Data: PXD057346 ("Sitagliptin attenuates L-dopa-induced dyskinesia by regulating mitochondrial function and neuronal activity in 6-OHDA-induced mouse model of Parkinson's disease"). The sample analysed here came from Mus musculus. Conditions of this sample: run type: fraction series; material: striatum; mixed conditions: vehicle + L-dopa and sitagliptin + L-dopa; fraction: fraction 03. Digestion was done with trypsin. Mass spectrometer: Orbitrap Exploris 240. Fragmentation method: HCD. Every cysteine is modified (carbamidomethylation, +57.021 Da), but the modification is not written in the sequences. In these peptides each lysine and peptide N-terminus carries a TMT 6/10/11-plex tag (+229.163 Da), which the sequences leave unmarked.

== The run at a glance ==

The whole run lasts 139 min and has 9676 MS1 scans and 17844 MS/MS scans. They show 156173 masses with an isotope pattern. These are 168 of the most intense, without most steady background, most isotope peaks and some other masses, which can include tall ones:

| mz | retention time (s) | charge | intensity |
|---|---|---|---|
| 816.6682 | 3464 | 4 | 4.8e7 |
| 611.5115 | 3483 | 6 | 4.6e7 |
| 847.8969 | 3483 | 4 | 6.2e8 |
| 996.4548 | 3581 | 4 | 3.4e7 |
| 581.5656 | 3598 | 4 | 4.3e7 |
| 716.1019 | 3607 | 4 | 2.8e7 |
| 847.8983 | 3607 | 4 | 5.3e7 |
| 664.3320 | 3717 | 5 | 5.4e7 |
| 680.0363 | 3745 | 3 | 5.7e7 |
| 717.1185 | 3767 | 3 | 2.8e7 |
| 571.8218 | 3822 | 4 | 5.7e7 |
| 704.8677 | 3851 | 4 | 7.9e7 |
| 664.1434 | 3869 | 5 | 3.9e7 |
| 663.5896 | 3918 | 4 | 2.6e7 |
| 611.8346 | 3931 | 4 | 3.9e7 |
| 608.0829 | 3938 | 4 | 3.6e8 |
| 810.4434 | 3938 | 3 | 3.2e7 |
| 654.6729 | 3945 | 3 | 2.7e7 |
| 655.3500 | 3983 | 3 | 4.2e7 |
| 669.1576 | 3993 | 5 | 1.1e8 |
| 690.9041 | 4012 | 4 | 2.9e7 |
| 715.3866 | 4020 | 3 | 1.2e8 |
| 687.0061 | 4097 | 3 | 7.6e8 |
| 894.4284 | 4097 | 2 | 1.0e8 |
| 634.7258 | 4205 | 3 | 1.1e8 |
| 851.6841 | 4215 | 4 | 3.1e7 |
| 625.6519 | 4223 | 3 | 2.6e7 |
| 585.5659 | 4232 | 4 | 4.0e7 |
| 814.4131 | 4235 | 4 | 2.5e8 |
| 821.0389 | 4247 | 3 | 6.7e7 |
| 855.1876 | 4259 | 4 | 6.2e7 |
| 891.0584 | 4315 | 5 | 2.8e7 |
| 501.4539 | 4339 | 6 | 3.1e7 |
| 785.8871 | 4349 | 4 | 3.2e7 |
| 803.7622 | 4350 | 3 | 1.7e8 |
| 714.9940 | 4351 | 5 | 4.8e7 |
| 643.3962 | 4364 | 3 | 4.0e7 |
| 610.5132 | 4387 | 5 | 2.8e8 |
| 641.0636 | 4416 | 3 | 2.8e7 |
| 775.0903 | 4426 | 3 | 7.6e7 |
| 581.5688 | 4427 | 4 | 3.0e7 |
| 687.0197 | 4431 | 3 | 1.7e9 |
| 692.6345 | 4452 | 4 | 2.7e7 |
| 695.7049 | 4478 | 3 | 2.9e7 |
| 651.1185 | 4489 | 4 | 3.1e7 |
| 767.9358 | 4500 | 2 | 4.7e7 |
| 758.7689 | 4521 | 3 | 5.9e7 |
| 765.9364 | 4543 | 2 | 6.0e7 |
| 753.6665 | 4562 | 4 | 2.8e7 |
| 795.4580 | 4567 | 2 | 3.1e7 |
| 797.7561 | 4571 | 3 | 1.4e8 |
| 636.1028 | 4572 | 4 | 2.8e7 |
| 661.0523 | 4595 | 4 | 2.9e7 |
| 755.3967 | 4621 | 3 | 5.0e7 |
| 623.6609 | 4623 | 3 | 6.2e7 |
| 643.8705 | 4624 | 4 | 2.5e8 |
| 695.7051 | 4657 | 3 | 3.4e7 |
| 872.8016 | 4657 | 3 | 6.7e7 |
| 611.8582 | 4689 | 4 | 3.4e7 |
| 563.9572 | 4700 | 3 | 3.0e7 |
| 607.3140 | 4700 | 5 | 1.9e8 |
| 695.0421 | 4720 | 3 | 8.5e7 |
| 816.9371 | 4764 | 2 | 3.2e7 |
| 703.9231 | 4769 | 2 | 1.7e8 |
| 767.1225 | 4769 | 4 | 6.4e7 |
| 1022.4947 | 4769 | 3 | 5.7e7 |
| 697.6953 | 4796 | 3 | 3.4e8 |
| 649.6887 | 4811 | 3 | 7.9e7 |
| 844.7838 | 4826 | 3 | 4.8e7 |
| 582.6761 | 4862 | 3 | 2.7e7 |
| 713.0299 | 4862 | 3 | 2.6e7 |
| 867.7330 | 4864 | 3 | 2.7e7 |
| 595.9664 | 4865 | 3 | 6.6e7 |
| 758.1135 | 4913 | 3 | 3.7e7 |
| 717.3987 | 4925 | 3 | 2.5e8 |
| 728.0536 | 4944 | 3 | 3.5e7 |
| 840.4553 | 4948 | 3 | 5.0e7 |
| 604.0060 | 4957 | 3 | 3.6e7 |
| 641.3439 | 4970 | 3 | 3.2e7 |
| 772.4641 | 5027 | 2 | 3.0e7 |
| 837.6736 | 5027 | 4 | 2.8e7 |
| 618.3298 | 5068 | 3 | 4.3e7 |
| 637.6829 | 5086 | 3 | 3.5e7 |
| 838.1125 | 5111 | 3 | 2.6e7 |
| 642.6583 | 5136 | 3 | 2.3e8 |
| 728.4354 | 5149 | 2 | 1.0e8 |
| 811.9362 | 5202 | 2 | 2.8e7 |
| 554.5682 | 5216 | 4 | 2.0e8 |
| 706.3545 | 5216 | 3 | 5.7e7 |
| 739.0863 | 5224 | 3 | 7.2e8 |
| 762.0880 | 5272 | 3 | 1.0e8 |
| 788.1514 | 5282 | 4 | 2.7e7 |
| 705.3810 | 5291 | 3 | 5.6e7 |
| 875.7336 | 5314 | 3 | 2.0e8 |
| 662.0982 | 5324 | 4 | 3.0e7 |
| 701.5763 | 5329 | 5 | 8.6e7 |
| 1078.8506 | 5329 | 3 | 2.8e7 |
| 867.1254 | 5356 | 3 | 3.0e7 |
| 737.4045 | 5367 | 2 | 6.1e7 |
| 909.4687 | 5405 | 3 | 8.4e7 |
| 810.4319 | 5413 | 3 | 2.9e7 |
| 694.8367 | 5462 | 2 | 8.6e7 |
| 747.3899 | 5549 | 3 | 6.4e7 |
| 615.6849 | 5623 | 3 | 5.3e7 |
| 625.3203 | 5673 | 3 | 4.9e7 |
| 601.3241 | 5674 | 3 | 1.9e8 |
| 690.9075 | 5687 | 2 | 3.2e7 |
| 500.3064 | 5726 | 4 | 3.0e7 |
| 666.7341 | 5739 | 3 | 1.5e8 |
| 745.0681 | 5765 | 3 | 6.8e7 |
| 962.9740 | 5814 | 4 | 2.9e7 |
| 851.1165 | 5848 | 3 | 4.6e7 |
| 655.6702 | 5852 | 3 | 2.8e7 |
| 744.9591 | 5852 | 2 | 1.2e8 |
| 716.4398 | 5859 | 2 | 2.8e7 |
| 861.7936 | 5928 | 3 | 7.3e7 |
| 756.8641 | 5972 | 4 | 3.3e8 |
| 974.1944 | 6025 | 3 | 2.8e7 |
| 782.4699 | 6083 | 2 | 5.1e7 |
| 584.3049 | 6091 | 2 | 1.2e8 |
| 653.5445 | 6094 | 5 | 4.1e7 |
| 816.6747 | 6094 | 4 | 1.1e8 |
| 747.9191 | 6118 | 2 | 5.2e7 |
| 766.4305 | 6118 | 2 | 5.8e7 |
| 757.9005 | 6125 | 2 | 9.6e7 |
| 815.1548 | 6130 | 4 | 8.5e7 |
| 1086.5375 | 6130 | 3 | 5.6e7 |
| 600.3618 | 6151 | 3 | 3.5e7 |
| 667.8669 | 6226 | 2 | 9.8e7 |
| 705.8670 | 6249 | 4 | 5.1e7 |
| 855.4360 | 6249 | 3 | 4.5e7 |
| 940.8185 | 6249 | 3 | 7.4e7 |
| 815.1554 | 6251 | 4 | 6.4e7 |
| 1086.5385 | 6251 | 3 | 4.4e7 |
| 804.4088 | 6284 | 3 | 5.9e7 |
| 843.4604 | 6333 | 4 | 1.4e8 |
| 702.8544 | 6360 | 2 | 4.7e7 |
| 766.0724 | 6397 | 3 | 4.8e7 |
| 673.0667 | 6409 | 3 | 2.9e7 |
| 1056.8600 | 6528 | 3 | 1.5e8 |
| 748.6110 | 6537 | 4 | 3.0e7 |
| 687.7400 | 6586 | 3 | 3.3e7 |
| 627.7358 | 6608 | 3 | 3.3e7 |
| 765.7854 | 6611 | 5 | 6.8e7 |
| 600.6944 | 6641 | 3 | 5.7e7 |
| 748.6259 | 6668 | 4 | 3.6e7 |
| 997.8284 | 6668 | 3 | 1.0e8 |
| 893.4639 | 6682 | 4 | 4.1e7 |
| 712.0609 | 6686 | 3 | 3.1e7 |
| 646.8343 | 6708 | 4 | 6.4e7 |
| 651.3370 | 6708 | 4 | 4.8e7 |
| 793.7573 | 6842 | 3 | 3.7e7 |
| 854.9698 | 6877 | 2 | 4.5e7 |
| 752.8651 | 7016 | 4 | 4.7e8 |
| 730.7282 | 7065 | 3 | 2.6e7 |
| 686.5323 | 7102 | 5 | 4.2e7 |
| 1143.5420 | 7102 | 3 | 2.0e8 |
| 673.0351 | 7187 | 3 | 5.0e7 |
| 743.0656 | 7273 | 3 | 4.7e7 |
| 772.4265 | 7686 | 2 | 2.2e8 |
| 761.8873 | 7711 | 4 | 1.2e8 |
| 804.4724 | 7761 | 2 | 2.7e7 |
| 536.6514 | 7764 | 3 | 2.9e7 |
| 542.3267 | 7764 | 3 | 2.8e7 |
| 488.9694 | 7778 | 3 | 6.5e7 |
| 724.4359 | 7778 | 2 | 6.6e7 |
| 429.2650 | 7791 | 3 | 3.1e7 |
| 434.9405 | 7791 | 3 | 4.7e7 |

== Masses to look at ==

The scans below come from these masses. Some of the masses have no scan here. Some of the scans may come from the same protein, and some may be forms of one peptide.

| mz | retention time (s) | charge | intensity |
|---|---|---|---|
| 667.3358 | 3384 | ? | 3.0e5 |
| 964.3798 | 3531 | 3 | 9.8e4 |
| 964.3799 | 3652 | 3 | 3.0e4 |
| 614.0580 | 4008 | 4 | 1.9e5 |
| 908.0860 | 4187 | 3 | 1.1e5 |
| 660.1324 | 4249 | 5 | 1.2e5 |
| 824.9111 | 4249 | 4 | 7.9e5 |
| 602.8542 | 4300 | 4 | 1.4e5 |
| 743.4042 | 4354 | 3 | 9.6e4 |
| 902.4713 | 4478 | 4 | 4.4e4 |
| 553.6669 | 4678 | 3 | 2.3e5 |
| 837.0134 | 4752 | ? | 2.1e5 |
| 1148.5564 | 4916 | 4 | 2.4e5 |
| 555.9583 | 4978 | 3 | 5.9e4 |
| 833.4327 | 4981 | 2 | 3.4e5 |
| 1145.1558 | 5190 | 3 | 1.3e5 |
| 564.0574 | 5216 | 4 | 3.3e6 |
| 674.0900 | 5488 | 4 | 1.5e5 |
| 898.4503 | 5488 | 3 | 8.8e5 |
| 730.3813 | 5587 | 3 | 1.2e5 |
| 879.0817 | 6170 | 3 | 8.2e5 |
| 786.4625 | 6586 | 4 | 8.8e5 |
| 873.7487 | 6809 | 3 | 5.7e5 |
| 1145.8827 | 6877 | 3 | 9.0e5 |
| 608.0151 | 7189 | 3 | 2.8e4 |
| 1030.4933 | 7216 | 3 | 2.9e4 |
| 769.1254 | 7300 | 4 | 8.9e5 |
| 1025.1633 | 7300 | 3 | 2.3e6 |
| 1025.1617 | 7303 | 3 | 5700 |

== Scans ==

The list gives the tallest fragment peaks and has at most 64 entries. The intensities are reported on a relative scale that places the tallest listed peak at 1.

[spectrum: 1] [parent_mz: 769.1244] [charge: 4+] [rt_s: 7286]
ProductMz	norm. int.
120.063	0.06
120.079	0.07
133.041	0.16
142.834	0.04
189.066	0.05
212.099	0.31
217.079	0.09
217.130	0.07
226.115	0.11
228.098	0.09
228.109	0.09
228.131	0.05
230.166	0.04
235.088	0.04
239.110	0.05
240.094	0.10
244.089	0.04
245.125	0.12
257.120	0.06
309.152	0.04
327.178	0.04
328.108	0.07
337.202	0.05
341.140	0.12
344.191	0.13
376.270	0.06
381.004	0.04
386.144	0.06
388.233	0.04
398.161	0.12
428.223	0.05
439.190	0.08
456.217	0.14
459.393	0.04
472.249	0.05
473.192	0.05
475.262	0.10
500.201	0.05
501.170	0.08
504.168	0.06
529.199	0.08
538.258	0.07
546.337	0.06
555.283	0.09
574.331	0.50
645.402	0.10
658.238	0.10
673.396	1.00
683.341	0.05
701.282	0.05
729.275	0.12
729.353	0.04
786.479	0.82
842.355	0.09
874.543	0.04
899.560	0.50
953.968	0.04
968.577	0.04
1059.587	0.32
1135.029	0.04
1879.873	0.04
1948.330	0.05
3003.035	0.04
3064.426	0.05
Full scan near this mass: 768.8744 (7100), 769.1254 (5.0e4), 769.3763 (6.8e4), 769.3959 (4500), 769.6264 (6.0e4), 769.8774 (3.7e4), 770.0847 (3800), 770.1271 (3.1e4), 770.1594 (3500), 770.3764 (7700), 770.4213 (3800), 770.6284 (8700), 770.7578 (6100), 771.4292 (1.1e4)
Likeliest peptide: GTSVVLICPQDGMEAIPNPFVQQQDT (0.90)
Protein: U6 snRNA-associated Sm-like protein LSm7 (Lsm7, Q9CQQ8)
Assignments: y1 120.063, F immonium 120.079, C(cam) immonium 133.041, GM internal 189.066, PN internal 212.099, y2-H2O 217.079, PF-CO internal 217.130, PQ internal 226.115, VQ internal 228.131, intact tag 230.166, y2 235.088, QD internal 244.089, PF internal 245.125, QQ internal 257.120, PNP internal 309.152, PQD internal 341.140, PFV internal 344.191, CPQ internal 386.144, b2 388.233, PQDG internal 398.161, PNPF internal 456.217, PFVQ internal 472.249, y4-H2O 473.192, b3 475.262, QQQD internal 500.201, CPQD internal 501.170, PQDGM internal 529.199, a4 546.337, PNPFV internal 555.283, b4 574.331, a5 645.402, PQDGME internal 658.238, b5 673.396, PNPFVQ internal 683.341, b6 786.479, b7 899.560, b8 1059.587

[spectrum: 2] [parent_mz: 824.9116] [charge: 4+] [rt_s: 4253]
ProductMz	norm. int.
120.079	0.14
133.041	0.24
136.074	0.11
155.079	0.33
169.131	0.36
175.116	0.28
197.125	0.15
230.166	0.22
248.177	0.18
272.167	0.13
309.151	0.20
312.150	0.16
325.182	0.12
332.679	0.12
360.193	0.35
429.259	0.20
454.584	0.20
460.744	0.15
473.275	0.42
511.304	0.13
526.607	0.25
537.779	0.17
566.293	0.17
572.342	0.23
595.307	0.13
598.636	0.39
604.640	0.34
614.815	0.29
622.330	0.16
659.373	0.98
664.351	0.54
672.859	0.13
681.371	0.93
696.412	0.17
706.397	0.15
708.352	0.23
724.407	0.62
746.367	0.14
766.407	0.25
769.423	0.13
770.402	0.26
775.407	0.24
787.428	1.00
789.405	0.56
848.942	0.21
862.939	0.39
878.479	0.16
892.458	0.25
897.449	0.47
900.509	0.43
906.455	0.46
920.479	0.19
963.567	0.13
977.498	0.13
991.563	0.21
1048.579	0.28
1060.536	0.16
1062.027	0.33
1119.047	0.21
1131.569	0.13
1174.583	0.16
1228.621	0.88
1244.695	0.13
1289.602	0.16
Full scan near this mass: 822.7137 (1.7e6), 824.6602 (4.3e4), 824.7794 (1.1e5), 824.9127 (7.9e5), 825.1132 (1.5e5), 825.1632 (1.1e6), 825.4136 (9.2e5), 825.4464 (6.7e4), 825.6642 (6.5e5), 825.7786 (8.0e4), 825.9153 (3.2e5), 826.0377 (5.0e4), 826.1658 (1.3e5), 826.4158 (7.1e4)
Likeliest peptide: RYDKPQDSEFSPVDNCLQSVLGQR (0.99)
Protein: Striatin-interacting proteins 2 (Strip2, Q8C9H6)
Assignments: F immonium 120.079, C(cam) immonium 133.041, Y immonium 136.074, PV-CO internal 169.131, y1 175.116, PV internal 197.125, intact tag 230.166, PVD internal 312.150, b3^2+ 332.679, y3 360.193, b7^3+ 454.584, y4 473.275, b4^2+ 511.304, b9^3+ 526.607, y5 572.342, b11^3+ 604.640, y6 659.373, b3 664.351, b7-NH3^2+ 672.859, b7^2+ 681.371, b14^3+ 708.352, b15^3+ 746.367, y7-H2O 769.423, y7-NH3 770.402, y7 787.428, b9^2+ 789.405, b10^2+ 862.939, b11-H2O^2+ 897.449, y8 900.509, b11^2+ 906.455, y9 1060.536, b14^2+ 1062.027, b15^2+ 1119.047, y10 1174.583, y11 1289.602

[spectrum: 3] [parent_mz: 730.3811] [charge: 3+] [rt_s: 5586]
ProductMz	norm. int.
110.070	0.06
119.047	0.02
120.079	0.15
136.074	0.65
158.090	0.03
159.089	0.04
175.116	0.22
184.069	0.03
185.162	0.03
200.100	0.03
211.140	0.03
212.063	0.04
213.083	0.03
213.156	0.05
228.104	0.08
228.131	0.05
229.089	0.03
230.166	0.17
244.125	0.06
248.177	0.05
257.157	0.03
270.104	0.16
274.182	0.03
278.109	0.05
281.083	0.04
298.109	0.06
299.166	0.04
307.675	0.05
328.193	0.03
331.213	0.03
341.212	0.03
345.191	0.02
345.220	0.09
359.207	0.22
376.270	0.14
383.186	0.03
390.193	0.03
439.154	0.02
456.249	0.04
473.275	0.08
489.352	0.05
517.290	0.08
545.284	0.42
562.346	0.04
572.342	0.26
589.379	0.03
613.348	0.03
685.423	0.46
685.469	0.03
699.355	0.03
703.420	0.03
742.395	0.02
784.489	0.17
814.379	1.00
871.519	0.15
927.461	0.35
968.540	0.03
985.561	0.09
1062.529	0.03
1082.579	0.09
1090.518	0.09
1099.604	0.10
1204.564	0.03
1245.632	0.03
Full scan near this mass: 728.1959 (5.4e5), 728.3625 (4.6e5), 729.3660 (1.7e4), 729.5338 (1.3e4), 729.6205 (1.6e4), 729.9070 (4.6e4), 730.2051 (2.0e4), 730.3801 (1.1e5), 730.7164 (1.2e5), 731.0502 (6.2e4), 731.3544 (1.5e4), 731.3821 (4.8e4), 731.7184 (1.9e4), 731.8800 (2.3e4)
Likeliest peptide: EWPGDLYNNSVIVQAVR (0.99)
Protein: Vacuolar protein sorting-associated protein 41 homolog (Vps41, Q5KU39)
Assignments: Y immonium 136.074, y1-NH3 158.090, W immonium 159.089, y1 175.116, VI-CO internal 185.162, QA internal 200.100, VI internal 213.156, VQ internal 228.131, NN internal 229.089, intact tag 230.166, y2-NH3 257.157, PGD internal 270.104, y2 274.182, YN internal 278.109, VQA internal 299.166, y3-NH3 328.193, a1 331.213, IVQ internal 341.212, y3 345.220, b1 359.207, PGDL internal 383.186, y4-NH3 456.249, y4 473.275, a2 517.290, b2 545.284, y5 572.342, y6 685.423, b4 699.355, y7 784.489, b5 814.379, y8 871.519, b6 927.461, y9-NH3 968.540, y9 985.561, a7 1062.529, y10-NH3 1082.579, b7 1090.518, y10 1099.604, b8 1204.564, y11-NH3 1245.632

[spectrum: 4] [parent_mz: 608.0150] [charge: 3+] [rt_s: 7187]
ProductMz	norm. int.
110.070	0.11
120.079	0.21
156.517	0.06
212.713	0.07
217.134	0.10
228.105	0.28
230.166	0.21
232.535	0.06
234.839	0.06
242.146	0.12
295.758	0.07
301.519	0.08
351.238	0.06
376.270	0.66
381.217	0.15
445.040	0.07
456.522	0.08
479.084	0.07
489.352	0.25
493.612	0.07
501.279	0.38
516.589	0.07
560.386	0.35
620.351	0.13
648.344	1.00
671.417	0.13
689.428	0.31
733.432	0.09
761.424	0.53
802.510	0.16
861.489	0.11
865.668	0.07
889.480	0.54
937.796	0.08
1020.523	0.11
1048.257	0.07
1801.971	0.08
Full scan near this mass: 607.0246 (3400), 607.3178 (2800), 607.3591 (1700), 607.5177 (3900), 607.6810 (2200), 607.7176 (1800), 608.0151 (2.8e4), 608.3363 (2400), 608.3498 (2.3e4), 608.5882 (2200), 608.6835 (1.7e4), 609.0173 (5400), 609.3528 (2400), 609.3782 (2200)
Likeliest peptide: AAEFLQMLEAIK (0.99)
Protein: Zinc finger protein 131 (Znf131, Q8K3J5)
Assignments: F immonium 120.079, intact tag 230.166, LQ internal 242.146, y1 376.270, y2 489.352, b3 501.279, y3 560.386, a4 620.351, b4 648.344, y4-H2O 671.417, y4 689.428, y11^2+ 761.424, y5 802.510, a6 861.489, b6 889.480, b7 1020.523

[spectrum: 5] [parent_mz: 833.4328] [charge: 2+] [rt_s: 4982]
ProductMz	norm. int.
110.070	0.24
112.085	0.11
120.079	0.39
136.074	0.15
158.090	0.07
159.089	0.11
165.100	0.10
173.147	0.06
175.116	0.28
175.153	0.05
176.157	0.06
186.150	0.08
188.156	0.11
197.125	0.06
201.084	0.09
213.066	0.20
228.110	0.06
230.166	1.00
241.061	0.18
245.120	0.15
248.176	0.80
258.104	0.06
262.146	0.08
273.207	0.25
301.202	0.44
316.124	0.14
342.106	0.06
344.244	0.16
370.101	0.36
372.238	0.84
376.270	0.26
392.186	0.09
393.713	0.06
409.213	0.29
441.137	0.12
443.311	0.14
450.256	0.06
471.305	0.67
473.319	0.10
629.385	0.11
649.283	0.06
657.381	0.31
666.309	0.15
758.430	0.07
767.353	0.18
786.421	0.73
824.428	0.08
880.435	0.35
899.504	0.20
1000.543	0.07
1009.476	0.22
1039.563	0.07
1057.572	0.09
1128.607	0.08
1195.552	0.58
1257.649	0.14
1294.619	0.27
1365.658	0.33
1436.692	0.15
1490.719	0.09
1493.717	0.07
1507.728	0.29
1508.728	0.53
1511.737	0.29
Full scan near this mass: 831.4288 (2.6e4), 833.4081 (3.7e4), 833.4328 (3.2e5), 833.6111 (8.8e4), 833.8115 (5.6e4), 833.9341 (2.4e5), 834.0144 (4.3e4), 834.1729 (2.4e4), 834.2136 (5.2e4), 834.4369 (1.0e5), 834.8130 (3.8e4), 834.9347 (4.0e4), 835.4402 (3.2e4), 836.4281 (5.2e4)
Likeliest peptide: AAVWEITGAEFSR (0.99)
Protein: DNA ligase 3 (Lig3, P97386)
Assignments: R-NH3 immonium 112.085, F immonium 120.079, y1-NH3 158.090, W immonium 159.089, y1 175.116, AE internal 201.084, intact tag 230.166, y2-NH3 245.120, GAE internal 258.104, y2 262.146, a1 273.207, b1 301.202, WE internal 316.124, a2 344.244, b2 372.238, y3-NH3 392.186, y3 409.213, a3 443.311, b3 471.305, a4 629.385, y6-NH3 649.283, b4 657.381, y6 666.309, a5 758.430, y7 767.353, b5 786.421, p-H2O^2+ 824.428, y8 880.435, b6 899.504, b7 1000.543, y9 1009.476, b8-H2O 1039.563, b8 1057.572, b9 1128.607, y10 1195.552, b10 1257.649, y11 1294.619, y12 1365.658

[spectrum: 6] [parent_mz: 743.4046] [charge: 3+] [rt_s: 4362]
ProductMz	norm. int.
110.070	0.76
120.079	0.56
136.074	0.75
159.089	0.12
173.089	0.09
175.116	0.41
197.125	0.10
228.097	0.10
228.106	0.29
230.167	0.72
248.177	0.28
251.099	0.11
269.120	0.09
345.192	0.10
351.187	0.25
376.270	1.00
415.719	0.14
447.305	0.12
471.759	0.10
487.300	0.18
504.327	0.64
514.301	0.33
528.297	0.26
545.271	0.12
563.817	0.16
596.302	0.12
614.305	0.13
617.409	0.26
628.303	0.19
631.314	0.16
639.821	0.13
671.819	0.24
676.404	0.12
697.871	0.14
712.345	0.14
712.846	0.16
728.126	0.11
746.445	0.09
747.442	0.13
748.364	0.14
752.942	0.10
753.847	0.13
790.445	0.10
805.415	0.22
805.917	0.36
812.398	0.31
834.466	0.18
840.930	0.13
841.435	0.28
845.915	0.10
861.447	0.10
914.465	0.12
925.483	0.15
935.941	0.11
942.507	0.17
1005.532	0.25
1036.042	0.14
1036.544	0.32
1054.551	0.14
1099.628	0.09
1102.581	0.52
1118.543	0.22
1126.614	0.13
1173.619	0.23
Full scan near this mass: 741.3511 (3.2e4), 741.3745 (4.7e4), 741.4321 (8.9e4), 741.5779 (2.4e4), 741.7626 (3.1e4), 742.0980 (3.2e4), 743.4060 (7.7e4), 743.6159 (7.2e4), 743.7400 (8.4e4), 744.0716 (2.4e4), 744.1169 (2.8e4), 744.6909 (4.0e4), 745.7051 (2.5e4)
Likeliest peptide: DAERQLLAPGNSAGAFLIR (0.99)
Protein: Tyrosine-protein kinase Lyn (Lyn, P25911)
Assignments: F immonium 120.079, y1 175.116, intact tag 230.167, PGN internal 269.120, b1 345.192, b4^2+ 351.187, b6^2+ 471.759, b7^2+ 528.297, b3 545.271, b8^2+ 563.817, y6 676.404, b11^2+ 697.871, y7 747.442, b14^2+ 805.415, b14^2+ iso1 805.917, b5-NH3 812.398, y8 834.466, b15^2+ 840.930, b16^2+ 914.465, b6-NH3 925.483, b6 942.507, y10 1005.532, y11 1102.581, b8 1126.614, y12 1173.619

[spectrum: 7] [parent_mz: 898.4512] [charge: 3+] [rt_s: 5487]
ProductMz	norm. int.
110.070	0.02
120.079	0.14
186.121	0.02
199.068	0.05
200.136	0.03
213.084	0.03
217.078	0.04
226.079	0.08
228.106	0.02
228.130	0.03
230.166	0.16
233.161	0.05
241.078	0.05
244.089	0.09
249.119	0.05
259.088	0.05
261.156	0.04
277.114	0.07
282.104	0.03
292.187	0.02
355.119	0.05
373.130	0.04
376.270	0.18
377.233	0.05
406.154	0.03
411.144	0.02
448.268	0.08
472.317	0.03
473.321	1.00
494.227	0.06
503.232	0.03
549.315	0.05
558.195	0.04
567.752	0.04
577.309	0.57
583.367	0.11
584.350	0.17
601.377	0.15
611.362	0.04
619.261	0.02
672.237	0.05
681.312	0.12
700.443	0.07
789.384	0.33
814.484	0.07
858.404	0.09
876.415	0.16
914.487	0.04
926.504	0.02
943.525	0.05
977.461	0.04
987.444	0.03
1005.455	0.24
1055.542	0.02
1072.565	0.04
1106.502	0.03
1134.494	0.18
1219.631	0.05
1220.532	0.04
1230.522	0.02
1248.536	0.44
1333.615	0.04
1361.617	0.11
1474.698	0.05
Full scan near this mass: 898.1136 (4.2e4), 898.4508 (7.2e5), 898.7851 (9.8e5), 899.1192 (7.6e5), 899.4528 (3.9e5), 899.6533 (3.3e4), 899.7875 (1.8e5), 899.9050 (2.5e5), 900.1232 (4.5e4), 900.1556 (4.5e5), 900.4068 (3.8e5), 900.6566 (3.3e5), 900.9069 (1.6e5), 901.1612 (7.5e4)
Likeliest peptide: FAEPDSEENILFEENVQPK (0.99)
Protein: Son of sevenless homolog 1 (Sos1, Q62245)
Assignments: F immonium 120.079, SE-H2O internal 199.068, NI-CO internal 200.136, PD internal 213.084, SE internal 217.078, EN-H2O internal 226.079, NI internal 228.130, intact tag 230.166, LF-CO internal 233.161, EE-H2O internal 241.078, EN internal 244.089, FE-CO internal 249.119, EE internal 259.088, LF internal 261.156, FE internal 277.114, EEN-H2O internal 355.119, EEN internal 373.130, y1 376.270, b1 377.233, FEE internal 406.154, b2 448.268, y2 473.321, a3 549.315, PDSEE internal 558.195, b3 577.309, y3-H2O 583.367, y3-NH3 584.350, y3 601.377, PDSEEN internal 672.237, y4 700.443, b5 789.384, y5 814.484, b6-H2O 858.404, b6 876.415, y6-NH3 926.504, y6 943.525, a7 977.461, b7-H2O 987.444, b7 1005.455, y7-NH3 1055.542, y7 1072.565, a8 1106.502, b8 1134.494, y8 1219.631, b9-H2O 1230.522, b9 1248.536, a10 1333.615, b10 1361.617, b11 1474.698

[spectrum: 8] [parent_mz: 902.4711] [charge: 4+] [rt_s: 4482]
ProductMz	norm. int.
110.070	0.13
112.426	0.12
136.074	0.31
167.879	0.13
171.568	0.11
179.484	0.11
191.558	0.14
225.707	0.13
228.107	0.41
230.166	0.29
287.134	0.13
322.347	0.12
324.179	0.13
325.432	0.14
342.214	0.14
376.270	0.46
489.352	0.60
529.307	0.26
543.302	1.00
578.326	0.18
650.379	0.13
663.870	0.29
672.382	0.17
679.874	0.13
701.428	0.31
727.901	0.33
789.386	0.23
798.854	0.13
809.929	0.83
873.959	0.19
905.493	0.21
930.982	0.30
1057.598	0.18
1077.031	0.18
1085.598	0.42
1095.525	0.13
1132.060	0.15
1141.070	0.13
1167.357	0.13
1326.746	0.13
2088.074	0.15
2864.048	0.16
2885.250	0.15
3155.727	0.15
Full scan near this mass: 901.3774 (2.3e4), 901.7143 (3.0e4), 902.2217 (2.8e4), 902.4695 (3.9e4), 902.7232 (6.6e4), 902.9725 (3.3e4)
Likeliest peptide: RVAEITGEIQQYQN[+0.9840]QPYCLRVEPDIK (0.45); or RVAEITGEIQQYQNQPYCLRVEPDIK isolated at M+1 (0.35); or RVAEITGEIQQYQ[+0.9840]NQPYCLRVEPDIK (0.05)
Protein: Son of sevenless homolog 1 (Sos1, Q62245)
Assignments (first sequence): Y immonium 136.074, intact tag 230.166, y4-H2O^2+ 342.214, y1 376.270, y2 489.352, b8^2+ 543.302, b10^2+ 663.870, y9^2+ 679.874, y4 701.428, b11^2+ 727.901, y11^2+ 809.929, y12^2+ 873.959, a8 1057.598, y15^2+ 1077.031, b8 1085.598, y16-H2O^2+ 1132.060, y16^2+ 1141.070, b10 1326.746

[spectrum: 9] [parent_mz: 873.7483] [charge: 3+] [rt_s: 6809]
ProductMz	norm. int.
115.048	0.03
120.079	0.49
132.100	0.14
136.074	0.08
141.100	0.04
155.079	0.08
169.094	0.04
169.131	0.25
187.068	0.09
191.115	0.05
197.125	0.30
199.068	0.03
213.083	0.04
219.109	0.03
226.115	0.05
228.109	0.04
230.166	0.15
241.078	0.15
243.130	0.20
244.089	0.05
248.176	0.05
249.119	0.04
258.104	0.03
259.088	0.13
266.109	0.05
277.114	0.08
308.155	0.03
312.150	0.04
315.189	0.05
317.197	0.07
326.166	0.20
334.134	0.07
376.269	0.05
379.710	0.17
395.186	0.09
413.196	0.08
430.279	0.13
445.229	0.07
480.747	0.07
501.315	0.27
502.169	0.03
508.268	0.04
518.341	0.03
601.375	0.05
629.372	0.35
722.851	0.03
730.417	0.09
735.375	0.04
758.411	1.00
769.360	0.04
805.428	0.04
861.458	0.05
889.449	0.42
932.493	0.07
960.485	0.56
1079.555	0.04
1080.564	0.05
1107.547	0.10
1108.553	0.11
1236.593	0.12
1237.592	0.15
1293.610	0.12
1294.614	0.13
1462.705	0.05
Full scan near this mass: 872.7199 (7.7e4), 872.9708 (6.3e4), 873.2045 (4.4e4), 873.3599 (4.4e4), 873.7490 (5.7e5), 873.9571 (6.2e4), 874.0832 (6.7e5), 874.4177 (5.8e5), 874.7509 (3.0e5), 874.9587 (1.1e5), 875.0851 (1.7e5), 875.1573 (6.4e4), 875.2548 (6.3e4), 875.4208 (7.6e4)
Likeliest peptide: SLAQEMAFEGPAPVESLGGEEEI (0.90)
Protein: Dickkopf-related protein 3 (Dkk3, Q9QUN9)
Assignments: GG internal 115.048, F immonium 120.079, y1 132.100, PA-CO internal 141.100, GP internal 155.079, PA internal 169.094, PV-CO internal 169.131, EG internal 187.068, AF-CO internal 191.115, PV internal 197.125, AF internal 219.109, GPA internal 226.115, intact tag 230.166, EE-H2O internal 241.078, y2-H2O 243.130, GGE internal 244.089, FE-CO internal 249.119, QE internal 258.104, EE internal 259.088, FE internal 277.114, PVE-H2O internal 308.155, b1 317.197, PVE internal 326.166, FEG internal 334.134, PVES internal 413.196, b2 430.279, b3 501.315, a4 601.375, b4 629.372, a5 730.417, b5 758.411, a6 861.458, b6 889.449, a7 932.493, b7 960.485, a8 1079.555, a8 iso1 1080.564, b8 1107.547, b8 iso1 1108.553, b9 1236.593, b9 iso1 1237.592, b10 1293.610, b10 iso1 1294.614

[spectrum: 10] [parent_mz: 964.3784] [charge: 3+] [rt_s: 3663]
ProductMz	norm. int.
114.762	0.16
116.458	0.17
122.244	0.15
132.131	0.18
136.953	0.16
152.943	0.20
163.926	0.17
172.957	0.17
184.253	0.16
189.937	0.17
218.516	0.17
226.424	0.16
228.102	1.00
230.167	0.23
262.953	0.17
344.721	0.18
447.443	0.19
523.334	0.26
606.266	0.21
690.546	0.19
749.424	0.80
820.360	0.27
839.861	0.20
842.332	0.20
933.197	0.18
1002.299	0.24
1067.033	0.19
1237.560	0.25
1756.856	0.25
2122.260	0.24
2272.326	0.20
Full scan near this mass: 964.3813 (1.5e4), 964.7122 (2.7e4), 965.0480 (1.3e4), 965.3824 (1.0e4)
Likeliest peptide: CDTVDDCGDGSDEPDDCPEFK (0.60)
Protein: Low-density lipoprotein receptor-related protein 1B (Lrp1b, Q9JI18), if the peptide is right
Assignments: y2 523.334, b3 606.266, b5 820.360

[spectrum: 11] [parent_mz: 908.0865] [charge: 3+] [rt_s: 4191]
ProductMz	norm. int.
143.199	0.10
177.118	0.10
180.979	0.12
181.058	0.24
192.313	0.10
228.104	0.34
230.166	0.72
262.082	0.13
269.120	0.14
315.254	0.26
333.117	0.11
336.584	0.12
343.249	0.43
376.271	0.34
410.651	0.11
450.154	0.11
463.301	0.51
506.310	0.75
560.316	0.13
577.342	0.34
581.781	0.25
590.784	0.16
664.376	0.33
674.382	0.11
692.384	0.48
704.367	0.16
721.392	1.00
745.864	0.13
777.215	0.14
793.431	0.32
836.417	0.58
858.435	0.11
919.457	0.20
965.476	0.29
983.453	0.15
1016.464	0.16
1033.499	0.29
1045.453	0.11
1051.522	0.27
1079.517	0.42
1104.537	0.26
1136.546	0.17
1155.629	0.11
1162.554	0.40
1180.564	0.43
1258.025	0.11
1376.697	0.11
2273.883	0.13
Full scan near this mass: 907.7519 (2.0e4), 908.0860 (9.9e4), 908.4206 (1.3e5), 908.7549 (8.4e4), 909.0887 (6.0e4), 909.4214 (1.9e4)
Likeliest peptide: LYWTDGNTINM[+15.9949]ANM[+15.9949]DGSNSK (0.99)
Protein: Low-density lipoprotein receptor-related protein 1B (Lrp1b, Q9JI18)
Assignments: intact tag 230.166, NM[+15.9949] internal 262.082, a1 315.254, NM[+15.9949]A internal 333.117, b1 343.249, y1 376.271, y2 463.301, b2 506.310, y3-NH3 560.316, y3 577.342, y4 664.376, b3-H2O 674.382, b3 692.384, y5-NH3 704.367, y5 721.392, b4 793.431, y6 836.417, y7-CH4SO 919.457, b6 965.476, y7 983.453, y8-CH4SO 1033.499, a7 1051.522, b7 1079.517, y9-CH4SO 1104.537, b8-H2O 1162.554, b8 1180.564

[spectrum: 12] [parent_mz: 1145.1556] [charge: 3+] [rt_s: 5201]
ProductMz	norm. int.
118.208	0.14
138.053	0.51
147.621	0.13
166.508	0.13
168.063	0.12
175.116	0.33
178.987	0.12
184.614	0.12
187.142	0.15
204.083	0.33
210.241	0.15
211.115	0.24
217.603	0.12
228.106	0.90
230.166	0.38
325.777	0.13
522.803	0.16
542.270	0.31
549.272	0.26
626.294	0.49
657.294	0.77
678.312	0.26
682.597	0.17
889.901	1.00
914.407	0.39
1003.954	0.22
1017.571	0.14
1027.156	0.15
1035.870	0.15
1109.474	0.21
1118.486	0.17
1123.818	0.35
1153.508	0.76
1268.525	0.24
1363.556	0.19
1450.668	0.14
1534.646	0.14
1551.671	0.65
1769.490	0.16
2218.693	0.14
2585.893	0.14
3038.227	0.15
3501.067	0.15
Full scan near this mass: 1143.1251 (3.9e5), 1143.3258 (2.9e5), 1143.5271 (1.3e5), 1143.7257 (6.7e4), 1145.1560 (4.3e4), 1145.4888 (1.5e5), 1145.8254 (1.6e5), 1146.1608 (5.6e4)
Likeliest peptide: M[+15.9949]NDDWAYGNDIDARPWDFQAEECTLR (0.90)
Protein: Striatin-interacting proteins 2 (Strip2, Q8C9H6)
Assignments: y1 175.116, intact tag 230.166, b3-CH4SO 542.270, y4 549.272, b4-CH4SO 657.294, y5 678.312, y14^2+ 889.901, b6-CH4SO 914.407, y16^2+ 1003.954, y18-H2O^2+ 1109.474, y18^2+ 1118.486, p-CH4SO^3+ 1123.818, y9 1153.508, y10 1268.525, b10-CH4SO 1363.556, y12-NH3 1534.646, y12 1551.671

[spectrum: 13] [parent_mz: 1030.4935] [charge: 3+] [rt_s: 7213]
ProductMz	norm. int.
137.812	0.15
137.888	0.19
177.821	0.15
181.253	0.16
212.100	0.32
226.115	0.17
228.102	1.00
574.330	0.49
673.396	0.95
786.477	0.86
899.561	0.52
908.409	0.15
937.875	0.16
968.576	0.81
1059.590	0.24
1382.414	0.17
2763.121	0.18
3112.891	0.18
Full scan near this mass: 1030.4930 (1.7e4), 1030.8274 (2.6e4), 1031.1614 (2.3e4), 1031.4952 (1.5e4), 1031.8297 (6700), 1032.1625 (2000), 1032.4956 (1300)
Relative to scan 1, the neutral mass is about 15.99 Da heavier. The peaks in common include scan 1's b4, b5, b6, b7 and b8.
Likeliest peptide: GTSVVLICPQDGM[+15.9949]EAIPNPFVQQQDT (0.60)
Protein: U6 snRNA-associated Sm-like protein LSm7 (Lsm7, Q9CQQ8), if the peptide is right
Assignments: PN internal 212.100, PQ internal 226.115, b4 574.330, b5 673.396, b6 786.477, b7 899.561, b8 1059.590

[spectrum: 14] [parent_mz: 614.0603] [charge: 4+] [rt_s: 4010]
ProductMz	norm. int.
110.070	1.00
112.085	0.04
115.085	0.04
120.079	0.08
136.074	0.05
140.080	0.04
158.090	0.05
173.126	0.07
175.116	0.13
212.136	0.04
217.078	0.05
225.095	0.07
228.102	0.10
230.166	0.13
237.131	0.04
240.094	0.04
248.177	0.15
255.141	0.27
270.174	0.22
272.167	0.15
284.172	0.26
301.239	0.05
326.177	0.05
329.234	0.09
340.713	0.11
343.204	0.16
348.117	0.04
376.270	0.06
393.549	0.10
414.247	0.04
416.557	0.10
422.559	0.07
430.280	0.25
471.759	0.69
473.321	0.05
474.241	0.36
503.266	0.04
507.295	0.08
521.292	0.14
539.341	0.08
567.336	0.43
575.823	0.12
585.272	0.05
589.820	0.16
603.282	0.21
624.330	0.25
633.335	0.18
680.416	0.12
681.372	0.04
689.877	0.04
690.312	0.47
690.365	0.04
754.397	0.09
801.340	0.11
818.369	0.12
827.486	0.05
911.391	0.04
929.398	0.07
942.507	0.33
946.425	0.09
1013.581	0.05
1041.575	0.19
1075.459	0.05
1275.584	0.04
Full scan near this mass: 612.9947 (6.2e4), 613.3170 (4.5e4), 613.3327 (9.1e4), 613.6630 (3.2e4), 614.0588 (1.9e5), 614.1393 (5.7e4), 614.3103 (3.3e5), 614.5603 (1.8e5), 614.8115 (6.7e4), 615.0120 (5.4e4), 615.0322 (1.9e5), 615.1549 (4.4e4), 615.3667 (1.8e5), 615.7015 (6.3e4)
Likeliest peptide: VTHLFDVHSLEQQSEMAPR (0.99)
Protein: Ubiquitin carboxyl-terminal hydrolase 30 (Usp30, Q3UN04)
Assignments: H immonium 110.070, R-NH3 immonium 112.085, F immonium 120.079, y1-NH3 158.090, y1 175.116, SE internal 217.078, HS internal 225.095, intact tag 230.166, VH internal 237.131, y2-NH3 255.141, y2 272.167, b3^2+ 284.172, a1 301.239, y3-NH3 326.177, b1 329.234, b4^2+ 340.713, y3 343.204, SEM internal 348.117, b8^3+ 393.549, b5^2+ 414.247, b9^3+ 422.559, b2 430.280, b6^2+ 471.759, y4 474.241, b11^3+ 503.266, b7^2+ 521.292, a3 539.341, b3 567.336, y5-H2O 585.272, b8^2+ 589.820, y5 603.282, b9-H2O^2+ 624.330, b9^2+ 633.335, b4 680.416, b10^2+ 689.877, y6 690.312, b11^2+ 754.397, y7-NH3 801.340, y7 818.369, b5 827.486, y8-NH3 929.398, b6 942.507, y8 946.425, a7 1013.581, b7 1041.575, y9 1075.459, y11 1275.584

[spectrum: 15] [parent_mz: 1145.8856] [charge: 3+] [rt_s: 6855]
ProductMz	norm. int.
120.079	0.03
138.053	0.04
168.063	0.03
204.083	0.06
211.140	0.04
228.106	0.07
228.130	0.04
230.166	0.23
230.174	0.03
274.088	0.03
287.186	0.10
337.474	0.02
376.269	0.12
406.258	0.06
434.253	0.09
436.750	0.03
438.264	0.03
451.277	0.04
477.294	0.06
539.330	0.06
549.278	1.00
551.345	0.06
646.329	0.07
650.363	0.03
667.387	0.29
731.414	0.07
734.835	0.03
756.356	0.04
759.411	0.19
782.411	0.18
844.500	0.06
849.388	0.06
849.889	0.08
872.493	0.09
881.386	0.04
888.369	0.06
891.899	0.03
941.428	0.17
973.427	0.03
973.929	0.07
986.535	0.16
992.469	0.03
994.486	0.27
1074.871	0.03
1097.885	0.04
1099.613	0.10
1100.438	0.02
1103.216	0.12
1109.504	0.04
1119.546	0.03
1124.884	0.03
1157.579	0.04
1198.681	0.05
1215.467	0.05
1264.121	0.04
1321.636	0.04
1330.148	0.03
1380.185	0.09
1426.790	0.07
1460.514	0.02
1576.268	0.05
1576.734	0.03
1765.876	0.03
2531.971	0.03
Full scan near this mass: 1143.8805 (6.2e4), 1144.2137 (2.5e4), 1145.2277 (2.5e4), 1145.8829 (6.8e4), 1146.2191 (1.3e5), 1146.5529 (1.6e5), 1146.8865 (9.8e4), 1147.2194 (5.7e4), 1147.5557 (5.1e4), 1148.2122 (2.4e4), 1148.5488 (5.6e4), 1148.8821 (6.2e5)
Likeliest peptide: GFDPLLNLVLDGTM[+15.9949]EYM[+15.9949]RDPDDQYK (0.99)
Protein: U6 snRNA-associated Sm-like protein LSm7 (Lsm7, Q9CQQ8)
Assignments: F immonium 120.079, PL internal 211.140, LN internal 228.130, intact tag 230.166, b1 287.186, y1 376.269, a2 406.258, b2 434.253, PLLN internal 438.264, y2 539.330, b3 549.278, PLLNL internal 551.345, b4 646.329, y3-NH3 650.363, y3 667.387, a5 731.414, b5 759.411, y4 782.411, a6 844.500, b6 872.493, b7 986.535, y6 994.486, b8 1099.613, y7 1109.504, b9 1198.681, b11 1426.790

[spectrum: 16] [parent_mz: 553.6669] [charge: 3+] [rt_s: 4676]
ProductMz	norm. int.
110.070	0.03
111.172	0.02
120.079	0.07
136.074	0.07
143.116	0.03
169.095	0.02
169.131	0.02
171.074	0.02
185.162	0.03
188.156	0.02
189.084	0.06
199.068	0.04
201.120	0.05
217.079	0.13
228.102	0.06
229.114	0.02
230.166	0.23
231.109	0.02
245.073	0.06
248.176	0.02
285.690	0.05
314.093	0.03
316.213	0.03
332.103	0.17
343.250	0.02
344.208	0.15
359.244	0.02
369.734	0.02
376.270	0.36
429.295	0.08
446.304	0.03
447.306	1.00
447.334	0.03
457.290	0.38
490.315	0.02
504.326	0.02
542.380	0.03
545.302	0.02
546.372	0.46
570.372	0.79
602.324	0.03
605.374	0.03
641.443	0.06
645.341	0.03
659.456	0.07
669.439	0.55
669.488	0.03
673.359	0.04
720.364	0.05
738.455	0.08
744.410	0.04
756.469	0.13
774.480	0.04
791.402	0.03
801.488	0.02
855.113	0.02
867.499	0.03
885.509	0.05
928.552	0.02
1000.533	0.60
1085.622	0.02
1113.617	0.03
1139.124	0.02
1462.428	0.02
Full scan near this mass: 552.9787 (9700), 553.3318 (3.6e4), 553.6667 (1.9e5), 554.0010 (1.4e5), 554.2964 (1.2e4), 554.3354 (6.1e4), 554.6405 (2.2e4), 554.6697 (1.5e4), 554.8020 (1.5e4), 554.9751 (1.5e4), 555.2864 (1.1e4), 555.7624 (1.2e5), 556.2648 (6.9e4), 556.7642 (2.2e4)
Likeliest peptide: NILVSEDLVAK (0.99)
Protein: Megakaryocyte-associated tyrosine-protein kinase (Matk, P41242)
Assignments: SE-CO internal 189.084, SE-H2O internal 199.068, DL-CO internal 201.120, SE internal 217.079, DL internal 229.114, intact tag 230.166, ED internal 245.073, SED-H2O internal 314.093, a1 316.213, SED internal 332.103, b1 344.208, y1-NH3 359.244, y1 376.270, a2 429.295, y2 447.306, b2 457.290, a3 542.380, y3 546.372, b3 570.372, y4-H2O 641.443, y4 659.456, b4 669.439, b5-H2O 738.455, b5 756.469, y5 774.480, b6-H2O 867.499, b6 885.509, b7 1000.533, a8 1085.622, b8 1113.617

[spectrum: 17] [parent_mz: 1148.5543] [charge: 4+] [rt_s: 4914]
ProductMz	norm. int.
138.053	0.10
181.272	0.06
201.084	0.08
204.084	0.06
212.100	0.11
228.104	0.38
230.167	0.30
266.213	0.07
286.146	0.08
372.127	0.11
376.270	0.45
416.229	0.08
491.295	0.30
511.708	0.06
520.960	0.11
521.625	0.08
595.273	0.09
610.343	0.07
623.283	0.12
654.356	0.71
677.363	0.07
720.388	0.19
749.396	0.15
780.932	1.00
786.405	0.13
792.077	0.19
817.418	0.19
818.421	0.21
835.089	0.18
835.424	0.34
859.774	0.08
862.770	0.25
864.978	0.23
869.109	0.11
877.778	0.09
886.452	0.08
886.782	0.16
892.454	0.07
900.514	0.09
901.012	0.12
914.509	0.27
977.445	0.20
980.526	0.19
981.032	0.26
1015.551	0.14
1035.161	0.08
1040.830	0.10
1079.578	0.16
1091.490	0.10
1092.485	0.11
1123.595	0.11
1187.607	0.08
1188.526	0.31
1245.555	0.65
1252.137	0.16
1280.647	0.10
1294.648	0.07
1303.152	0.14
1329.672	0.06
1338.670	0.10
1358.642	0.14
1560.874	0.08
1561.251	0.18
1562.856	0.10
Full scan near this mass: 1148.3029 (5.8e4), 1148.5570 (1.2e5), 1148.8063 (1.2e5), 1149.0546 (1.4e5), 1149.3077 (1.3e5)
Likeliest peptide: ADKGEEKDPAVMAQSEETAAEEDLLGPNCYYDK isolated at M+1 (0.65); or ADKGEEKDPAVMAQ[+0.9840]SEETAAEEDLLGPNCYYDK (0.05)
Protein: Protein LSM14 homolog B (Lsm14b, Q8CGC4), if the peptide is right
Assignments (first sequence): AE internal 201.084, PN internal 212.100, intact tag 230.167, PNC internal 372.127, y1 376.270, b2 416.229, y2 491.295, b8^3+ 520.960, y8^2+ 623.283, y3 654.356, b13^3+ 677.363, b8^2+ 780.932, b16^3+ 792.077, y4 817.418, y4 iso1 818.421, b17^3+ 835.089, b17^3+ iso1 835.424, b10^2+ 864.978, b19^3+ 892.454, b11^2+ 914.509, y5 977.445, b13^2+ 1015.551, b14^2+ 1079.578, y6 1091.490, y6 iso1 1092.485, b16^2+ 1187.607, y7 1188.526, y8 1245.555, b17^2+ 1252.137, b19-NH3^2+ 1329.672, y9 1358.642, b8 1560.874

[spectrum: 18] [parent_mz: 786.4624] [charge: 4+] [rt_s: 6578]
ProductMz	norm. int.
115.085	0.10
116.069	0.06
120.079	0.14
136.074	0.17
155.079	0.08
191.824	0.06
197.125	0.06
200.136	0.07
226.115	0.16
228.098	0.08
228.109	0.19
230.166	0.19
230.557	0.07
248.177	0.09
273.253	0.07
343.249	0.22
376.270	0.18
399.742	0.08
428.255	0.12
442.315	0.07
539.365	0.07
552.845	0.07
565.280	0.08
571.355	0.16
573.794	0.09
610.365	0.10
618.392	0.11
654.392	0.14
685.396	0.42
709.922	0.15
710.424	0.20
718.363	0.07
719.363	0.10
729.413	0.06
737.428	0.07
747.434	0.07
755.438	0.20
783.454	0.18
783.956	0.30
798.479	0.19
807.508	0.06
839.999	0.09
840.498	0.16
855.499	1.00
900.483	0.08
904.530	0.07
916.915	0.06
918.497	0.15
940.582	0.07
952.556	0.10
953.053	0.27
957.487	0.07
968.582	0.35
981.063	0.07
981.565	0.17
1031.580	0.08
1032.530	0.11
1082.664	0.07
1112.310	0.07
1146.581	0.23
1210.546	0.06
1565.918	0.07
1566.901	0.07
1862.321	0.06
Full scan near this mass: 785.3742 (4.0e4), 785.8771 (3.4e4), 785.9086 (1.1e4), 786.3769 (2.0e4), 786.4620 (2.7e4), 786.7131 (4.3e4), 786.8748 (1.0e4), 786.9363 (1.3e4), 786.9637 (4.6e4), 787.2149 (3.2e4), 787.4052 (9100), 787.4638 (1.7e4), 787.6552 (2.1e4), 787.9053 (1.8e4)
Likeliest peptide: IVENLGILTGPQLFSLNKEELK (0.99)
Protein: Epidermal growth factor receptor kinase substrate 8-like protein 2 (Eps8l2, Q99K30)
Assignments: F immonium 120.079, GP internal 155.079, PQ internal 226.115, intact tag 230.166, b1 343.249, y1 376.270, b2 442.315, y5^2+ 552.845, b3 571.355, y3 618.392, b4 685.396, y8^2+ 709.922, y8^2+ iso1 710.424, y4 747.434, y9^2+ 783.454, y9^2+ iso1 783.956, b5 798.479, y10^2+ 839.999, y10^2+ iso1 840.498, b6 855.499, a7 940.582, y12^2+ 952.556, b7 968.582, y13^2+ 981.063, y14^2+ 1031.580, y9 1565.918

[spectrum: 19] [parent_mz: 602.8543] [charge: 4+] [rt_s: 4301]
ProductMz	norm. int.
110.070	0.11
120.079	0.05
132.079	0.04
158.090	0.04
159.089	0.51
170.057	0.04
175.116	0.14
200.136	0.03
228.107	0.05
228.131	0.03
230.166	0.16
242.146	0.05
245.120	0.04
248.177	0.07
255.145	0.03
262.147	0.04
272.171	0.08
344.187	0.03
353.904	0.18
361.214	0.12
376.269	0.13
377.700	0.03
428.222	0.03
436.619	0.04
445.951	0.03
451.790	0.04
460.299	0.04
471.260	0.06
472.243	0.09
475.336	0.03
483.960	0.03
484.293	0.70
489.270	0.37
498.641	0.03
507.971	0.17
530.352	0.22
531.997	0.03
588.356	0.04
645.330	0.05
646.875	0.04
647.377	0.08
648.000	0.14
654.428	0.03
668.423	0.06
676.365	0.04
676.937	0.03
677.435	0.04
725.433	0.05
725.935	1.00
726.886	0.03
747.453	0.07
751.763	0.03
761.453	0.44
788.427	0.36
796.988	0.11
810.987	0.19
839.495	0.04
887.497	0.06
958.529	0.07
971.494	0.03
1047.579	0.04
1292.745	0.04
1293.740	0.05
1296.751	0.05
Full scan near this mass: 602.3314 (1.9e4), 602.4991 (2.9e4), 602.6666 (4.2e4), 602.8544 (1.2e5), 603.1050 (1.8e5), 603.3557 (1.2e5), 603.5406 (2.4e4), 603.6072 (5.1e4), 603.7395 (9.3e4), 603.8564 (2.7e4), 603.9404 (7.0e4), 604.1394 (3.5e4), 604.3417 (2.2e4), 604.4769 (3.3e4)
Likeliest peptide: KKDLYDAVWIQVSR (0.99)
Protein: Ubiquitin carboxyl-terminal hydrolase 32 (Usp32, F8VPZ3)
Assignments: y1-NH3 158.090, W immonium 159.089, y1 175.116, QV-CO internal 200.136, QV internal 228.131, intact tag 230.166, IQ internal 242.146, y2-NH3 245.120, y2 262.147, y3-NH3 344.187, b3^3+ 353.904, y3 361.214, WIQ internal 428.222, b5^3+ 445.951, y4-H2O 471.260, y4-NH3 472.243, b6^3+ 484.293, y4 489.270, b7^3+ 507.971, b3^2+ 530.352, b5^2+ 668.423, b6^2+ 725.935, b7^2+ 761.453, y6 788.427, b8^2+ 810.987, y7 887.497, y8 958.529

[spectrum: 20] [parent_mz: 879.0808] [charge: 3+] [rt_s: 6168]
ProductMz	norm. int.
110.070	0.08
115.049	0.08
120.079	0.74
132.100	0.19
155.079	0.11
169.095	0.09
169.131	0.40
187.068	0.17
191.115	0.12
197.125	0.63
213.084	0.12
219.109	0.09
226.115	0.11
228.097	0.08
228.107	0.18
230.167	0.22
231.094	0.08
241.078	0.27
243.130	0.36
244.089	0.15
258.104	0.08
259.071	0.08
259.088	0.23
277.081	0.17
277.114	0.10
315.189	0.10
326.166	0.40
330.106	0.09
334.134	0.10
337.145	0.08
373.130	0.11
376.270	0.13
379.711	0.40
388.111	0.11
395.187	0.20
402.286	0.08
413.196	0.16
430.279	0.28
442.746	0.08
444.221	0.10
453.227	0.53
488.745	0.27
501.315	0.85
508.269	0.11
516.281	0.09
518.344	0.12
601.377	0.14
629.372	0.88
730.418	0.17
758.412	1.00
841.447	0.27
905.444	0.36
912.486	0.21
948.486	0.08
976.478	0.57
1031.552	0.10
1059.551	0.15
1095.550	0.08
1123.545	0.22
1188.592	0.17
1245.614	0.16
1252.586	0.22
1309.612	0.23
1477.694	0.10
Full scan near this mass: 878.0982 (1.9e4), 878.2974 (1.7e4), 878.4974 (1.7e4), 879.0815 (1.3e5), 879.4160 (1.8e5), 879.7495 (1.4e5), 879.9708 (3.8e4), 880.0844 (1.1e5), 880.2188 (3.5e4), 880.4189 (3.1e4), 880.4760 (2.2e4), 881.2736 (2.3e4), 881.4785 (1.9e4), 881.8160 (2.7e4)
Compared with scan 9, the neutral mass is about 16.00 Da heavier. Recurring here: scan 9's b2, b3, b4, b5 and y1. Moved by the same mass: that scan's b6 to 905.444, b7 to 976.478, b8 to 1123.545, b9 to 1252.586, b10 to 1309.612.
Likeliest peptide: SLAQEM[+15.9949]AFEGPAPVESLGGEEEI (0.99)
Protein: Dickkopf-related protein 3 (Dkk3, Q9QUN9)
Assignments: GG internal 115.049, F immonium 120.079, y1 132.100, GP internal 155.079, PA internal 169.095, PV-CO internal 169.131, EG internal 187.068, AF-CO internal 191.115, PV internal 197.125, AF internal 219.109, GPA internal 226.115, intact tag 230.167, EE-CO internal 231.094, EE-H2O internal 241.078, y2-H2O 243.130, GGE internal 244.089, QE internal 258.104, EM[+15.9949]-H2O internal 259.071, EE internal 259.088, EM[+15.9949] internal 277.081, FE internal 277.114, PVE internal 326.166, FEG internal 334.134, GGEE internal 373.130, a2 402.286, PVES internal 413.196, b2 430.279, b3 501.315, a4 601.377, b4 629.372, a5 730.418, b5 758.412, b6-CH4SO 841.447, b6 905.444, b7-CH4SO 912.486, a7 948.486, b7 976.478, b8-CH4SO 1059.551, a8 1095.550, b8 1123.545, b9-CH4SO 1188.592, b10-CH4SO 1245.614, b9 1252.586, b10 1309.612, b12 1477.694

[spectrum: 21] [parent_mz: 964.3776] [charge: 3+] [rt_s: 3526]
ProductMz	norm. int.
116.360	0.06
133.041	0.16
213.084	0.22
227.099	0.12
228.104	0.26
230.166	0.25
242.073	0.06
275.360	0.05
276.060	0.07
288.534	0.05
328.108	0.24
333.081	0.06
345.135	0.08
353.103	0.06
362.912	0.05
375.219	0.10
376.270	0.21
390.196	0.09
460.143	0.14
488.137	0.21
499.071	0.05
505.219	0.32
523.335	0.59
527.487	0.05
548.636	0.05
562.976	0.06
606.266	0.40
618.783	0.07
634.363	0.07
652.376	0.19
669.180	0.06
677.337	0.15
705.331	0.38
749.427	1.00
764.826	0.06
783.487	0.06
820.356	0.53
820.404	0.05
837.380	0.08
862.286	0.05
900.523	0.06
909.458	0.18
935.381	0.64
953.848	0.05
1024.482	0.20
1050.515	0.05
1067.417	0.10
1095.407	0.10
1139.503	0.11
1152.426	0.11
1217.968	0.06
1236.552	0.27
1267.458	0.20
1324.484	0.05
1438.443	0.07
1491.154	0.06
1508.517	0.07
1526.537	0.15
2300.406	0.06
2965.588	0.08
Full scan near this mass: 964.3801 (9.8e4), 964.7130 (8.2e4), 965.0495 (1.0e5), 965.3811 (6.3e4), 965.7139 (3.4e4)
Likeliest peptide: CDTVDDCGDGSDEPDDCPEFK (0.99)
Protein: Low-density lipoprotein receptor-related protein 1B (Lrp1b, Q9JI18)
Assignments: C(cam) immonium 133.041, PD internal 213.084, EP internal 227.099, intact tag 230.166, DC internal 276.060, PDD internal 328.108, DCG internal 333.081, y4^2+ 375.219, y1 376.270, b1 390.196, PDDC internal 488.137, b2 505.219, y2 523.335, b3 606.266, y8^2+ 618.783, y3-H2O 634.363, y3 652.376, a4 677.337, b4 705.331, y4 749.427, b5 820.356, y5 909.458, b6 935.381, y6 1024.482, a7 1067.417, b7 1095.407, y7 1139.503, b8 1152.426, y8 1236.552, b9 1267.458, b10 1324.484, b12-H2O 1508.517, b12 1526.537

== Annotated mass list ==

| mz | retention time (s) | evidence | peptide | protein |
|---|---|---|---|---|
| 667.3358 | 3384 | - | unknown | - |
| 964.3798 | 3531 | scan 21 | CDTVDDCGDGSDEPDDCPEFK | Lrp1b |
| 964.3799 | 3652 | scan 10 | CDTVDDCGDGSDEPDDCPEFK (uncertain) | Lrp1b, if the peptide is right |
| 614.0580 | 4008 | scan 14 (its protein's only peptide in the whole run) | VTHLFDVHSLEQQSEMAPR | Usp30 (rests on one peptide) |
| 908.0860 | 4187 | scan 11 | LYWTDGNTINM[+15.9949]ANM[+15.9949]DGSNSK | Lrp1b |
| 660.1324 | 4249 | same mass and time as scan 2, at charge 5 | RYDKPQDSEFSPVDNCLQSVLGQR | Strip2 |
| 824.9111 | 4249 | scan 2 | RYDKPQDSEFSPVDNCLQSVLGQR | Strip2 |
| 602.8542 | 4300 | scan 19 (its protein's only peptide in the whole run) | KKDLYDAVWIQVSR | Usp32 (rests on one peptide) |
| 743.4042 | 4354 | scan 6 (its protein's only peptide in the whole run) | DAERQLLAPGNSAGAFLIR | Lyn (rests on one peptide) |
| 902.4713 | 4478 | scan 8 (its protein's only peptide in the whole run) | RVAEITGEIQQYQN[+0.9840]QPYCLRVEPDIK (modification uncertain) | Sos1 (rests on one peptide) |
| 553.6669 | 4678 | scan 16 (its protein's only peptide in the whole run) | NILVSEDLVAK | Matk (rests on one peptide) |
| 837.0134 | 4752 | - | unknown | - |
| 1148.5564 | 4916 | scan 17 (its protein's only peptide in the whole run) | ADKGEEKDPAVMAQSEETAAEEDLLGPNCYYDK isolated at M+1 (uncertain) | Lsm14b, if the peptide is right (rests on one peptide) |
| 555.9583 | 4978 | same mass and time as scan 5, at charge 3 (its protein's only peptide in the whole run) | AAVWEITGAEFSR | Lig3 (rests on one peptide) |
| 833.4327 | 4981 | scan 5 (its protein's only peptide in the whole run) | AAVWEITGAEFSR | Lig3 (rests on one peptide) |
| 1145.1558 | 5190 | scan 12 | M[+15.9949]NDDWAYGNDIDARPWDFQAEECTLR | Strip2 |
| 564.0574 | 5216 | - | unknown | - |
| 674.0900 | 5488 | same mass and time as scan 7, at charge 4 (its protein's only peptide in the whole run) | FAEPDSEENILFEENVQPK | Sos1 (rests on one peptide) |
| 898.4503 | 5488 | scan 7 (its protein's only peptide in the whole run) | FAEPDSEENILFEENVQPK | Sos1 (rests on one peptide) |
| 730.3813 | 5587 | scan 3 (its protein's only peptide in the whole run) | EWPGDLYNNSVIVQAVR | Vps41 (rests on one peptide) |
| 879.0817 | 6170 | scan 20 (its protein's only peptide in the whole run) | SLAQEM[+15.9949]AFEGPAPVESLGGEEEI | Dkk3 (rests on one peptide) |
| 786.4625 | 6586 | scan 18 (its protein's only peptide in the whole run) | IVENLGILTGPQLFSLNKEELK | Eps8l2 (rests on one peptide) |
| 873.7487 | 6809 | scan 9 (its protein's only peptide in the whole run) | SLAQEMAFEGPAPVESLGGEEEI | Dkk3 (rests on one peptide) |
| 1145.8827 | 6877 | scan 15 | GFDPLLNLVLDGTM[+15.9949]EYM[+15.9949]RDPDDQYK | Lsm7 |
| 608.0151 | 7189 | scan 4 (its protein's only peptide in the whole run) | AAEFLQMLEAIK | Znf131 (rests on one peptide) |
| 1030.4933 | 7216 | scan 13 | GTSVVLICPQDGM[+15.9949]EAIPNPFVQQQDT (uncertain) | Lsm7, if the peptide is right |
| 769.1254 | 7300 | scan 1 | GTSVVLICPQDGMEAIPNPFVQQQDT | Lsm7 |
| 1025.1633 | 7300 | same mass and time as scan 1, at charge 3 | GTSVVLICPQDGMEAIPNPFVQQQDT | Lsm7 |
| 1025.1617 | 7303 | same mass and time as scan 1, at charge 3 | GTSVVLICPQDGMEAIPNPFVQQQDT | Lsm7 |

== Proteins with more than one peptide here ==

- Scans 1 and 15: 2 peptides of U6 snRNA-associated Sm-like protein LSm7 (Lsm7, Q9CQQ8). These scans cover residues 39-63 and 78-103 of its 103 residues. Scan 13 may belong here too.
- Scans 2 and 12: 2 peptides of Striatin-interacting proteins 2 (Strip2, Q8C9H6). These scans cover residues 753-778 and 788-811 of its 844 residues.
- Scans 7 and 8: 2 peptides of Son of sevenless homolog 1 (Sos1, Q62245). These scans cover residues 577-595 and 963-988 of its 1319 residues.
- Scans 11 and 21: 2 peptides of Low-density lipoprotein receptor-related protein 1B (Lrp1b, Q9JI18). These scans cover residues 1707-1726 and 3336-3356 of its 4599 residues. Scan 10 may belong here too.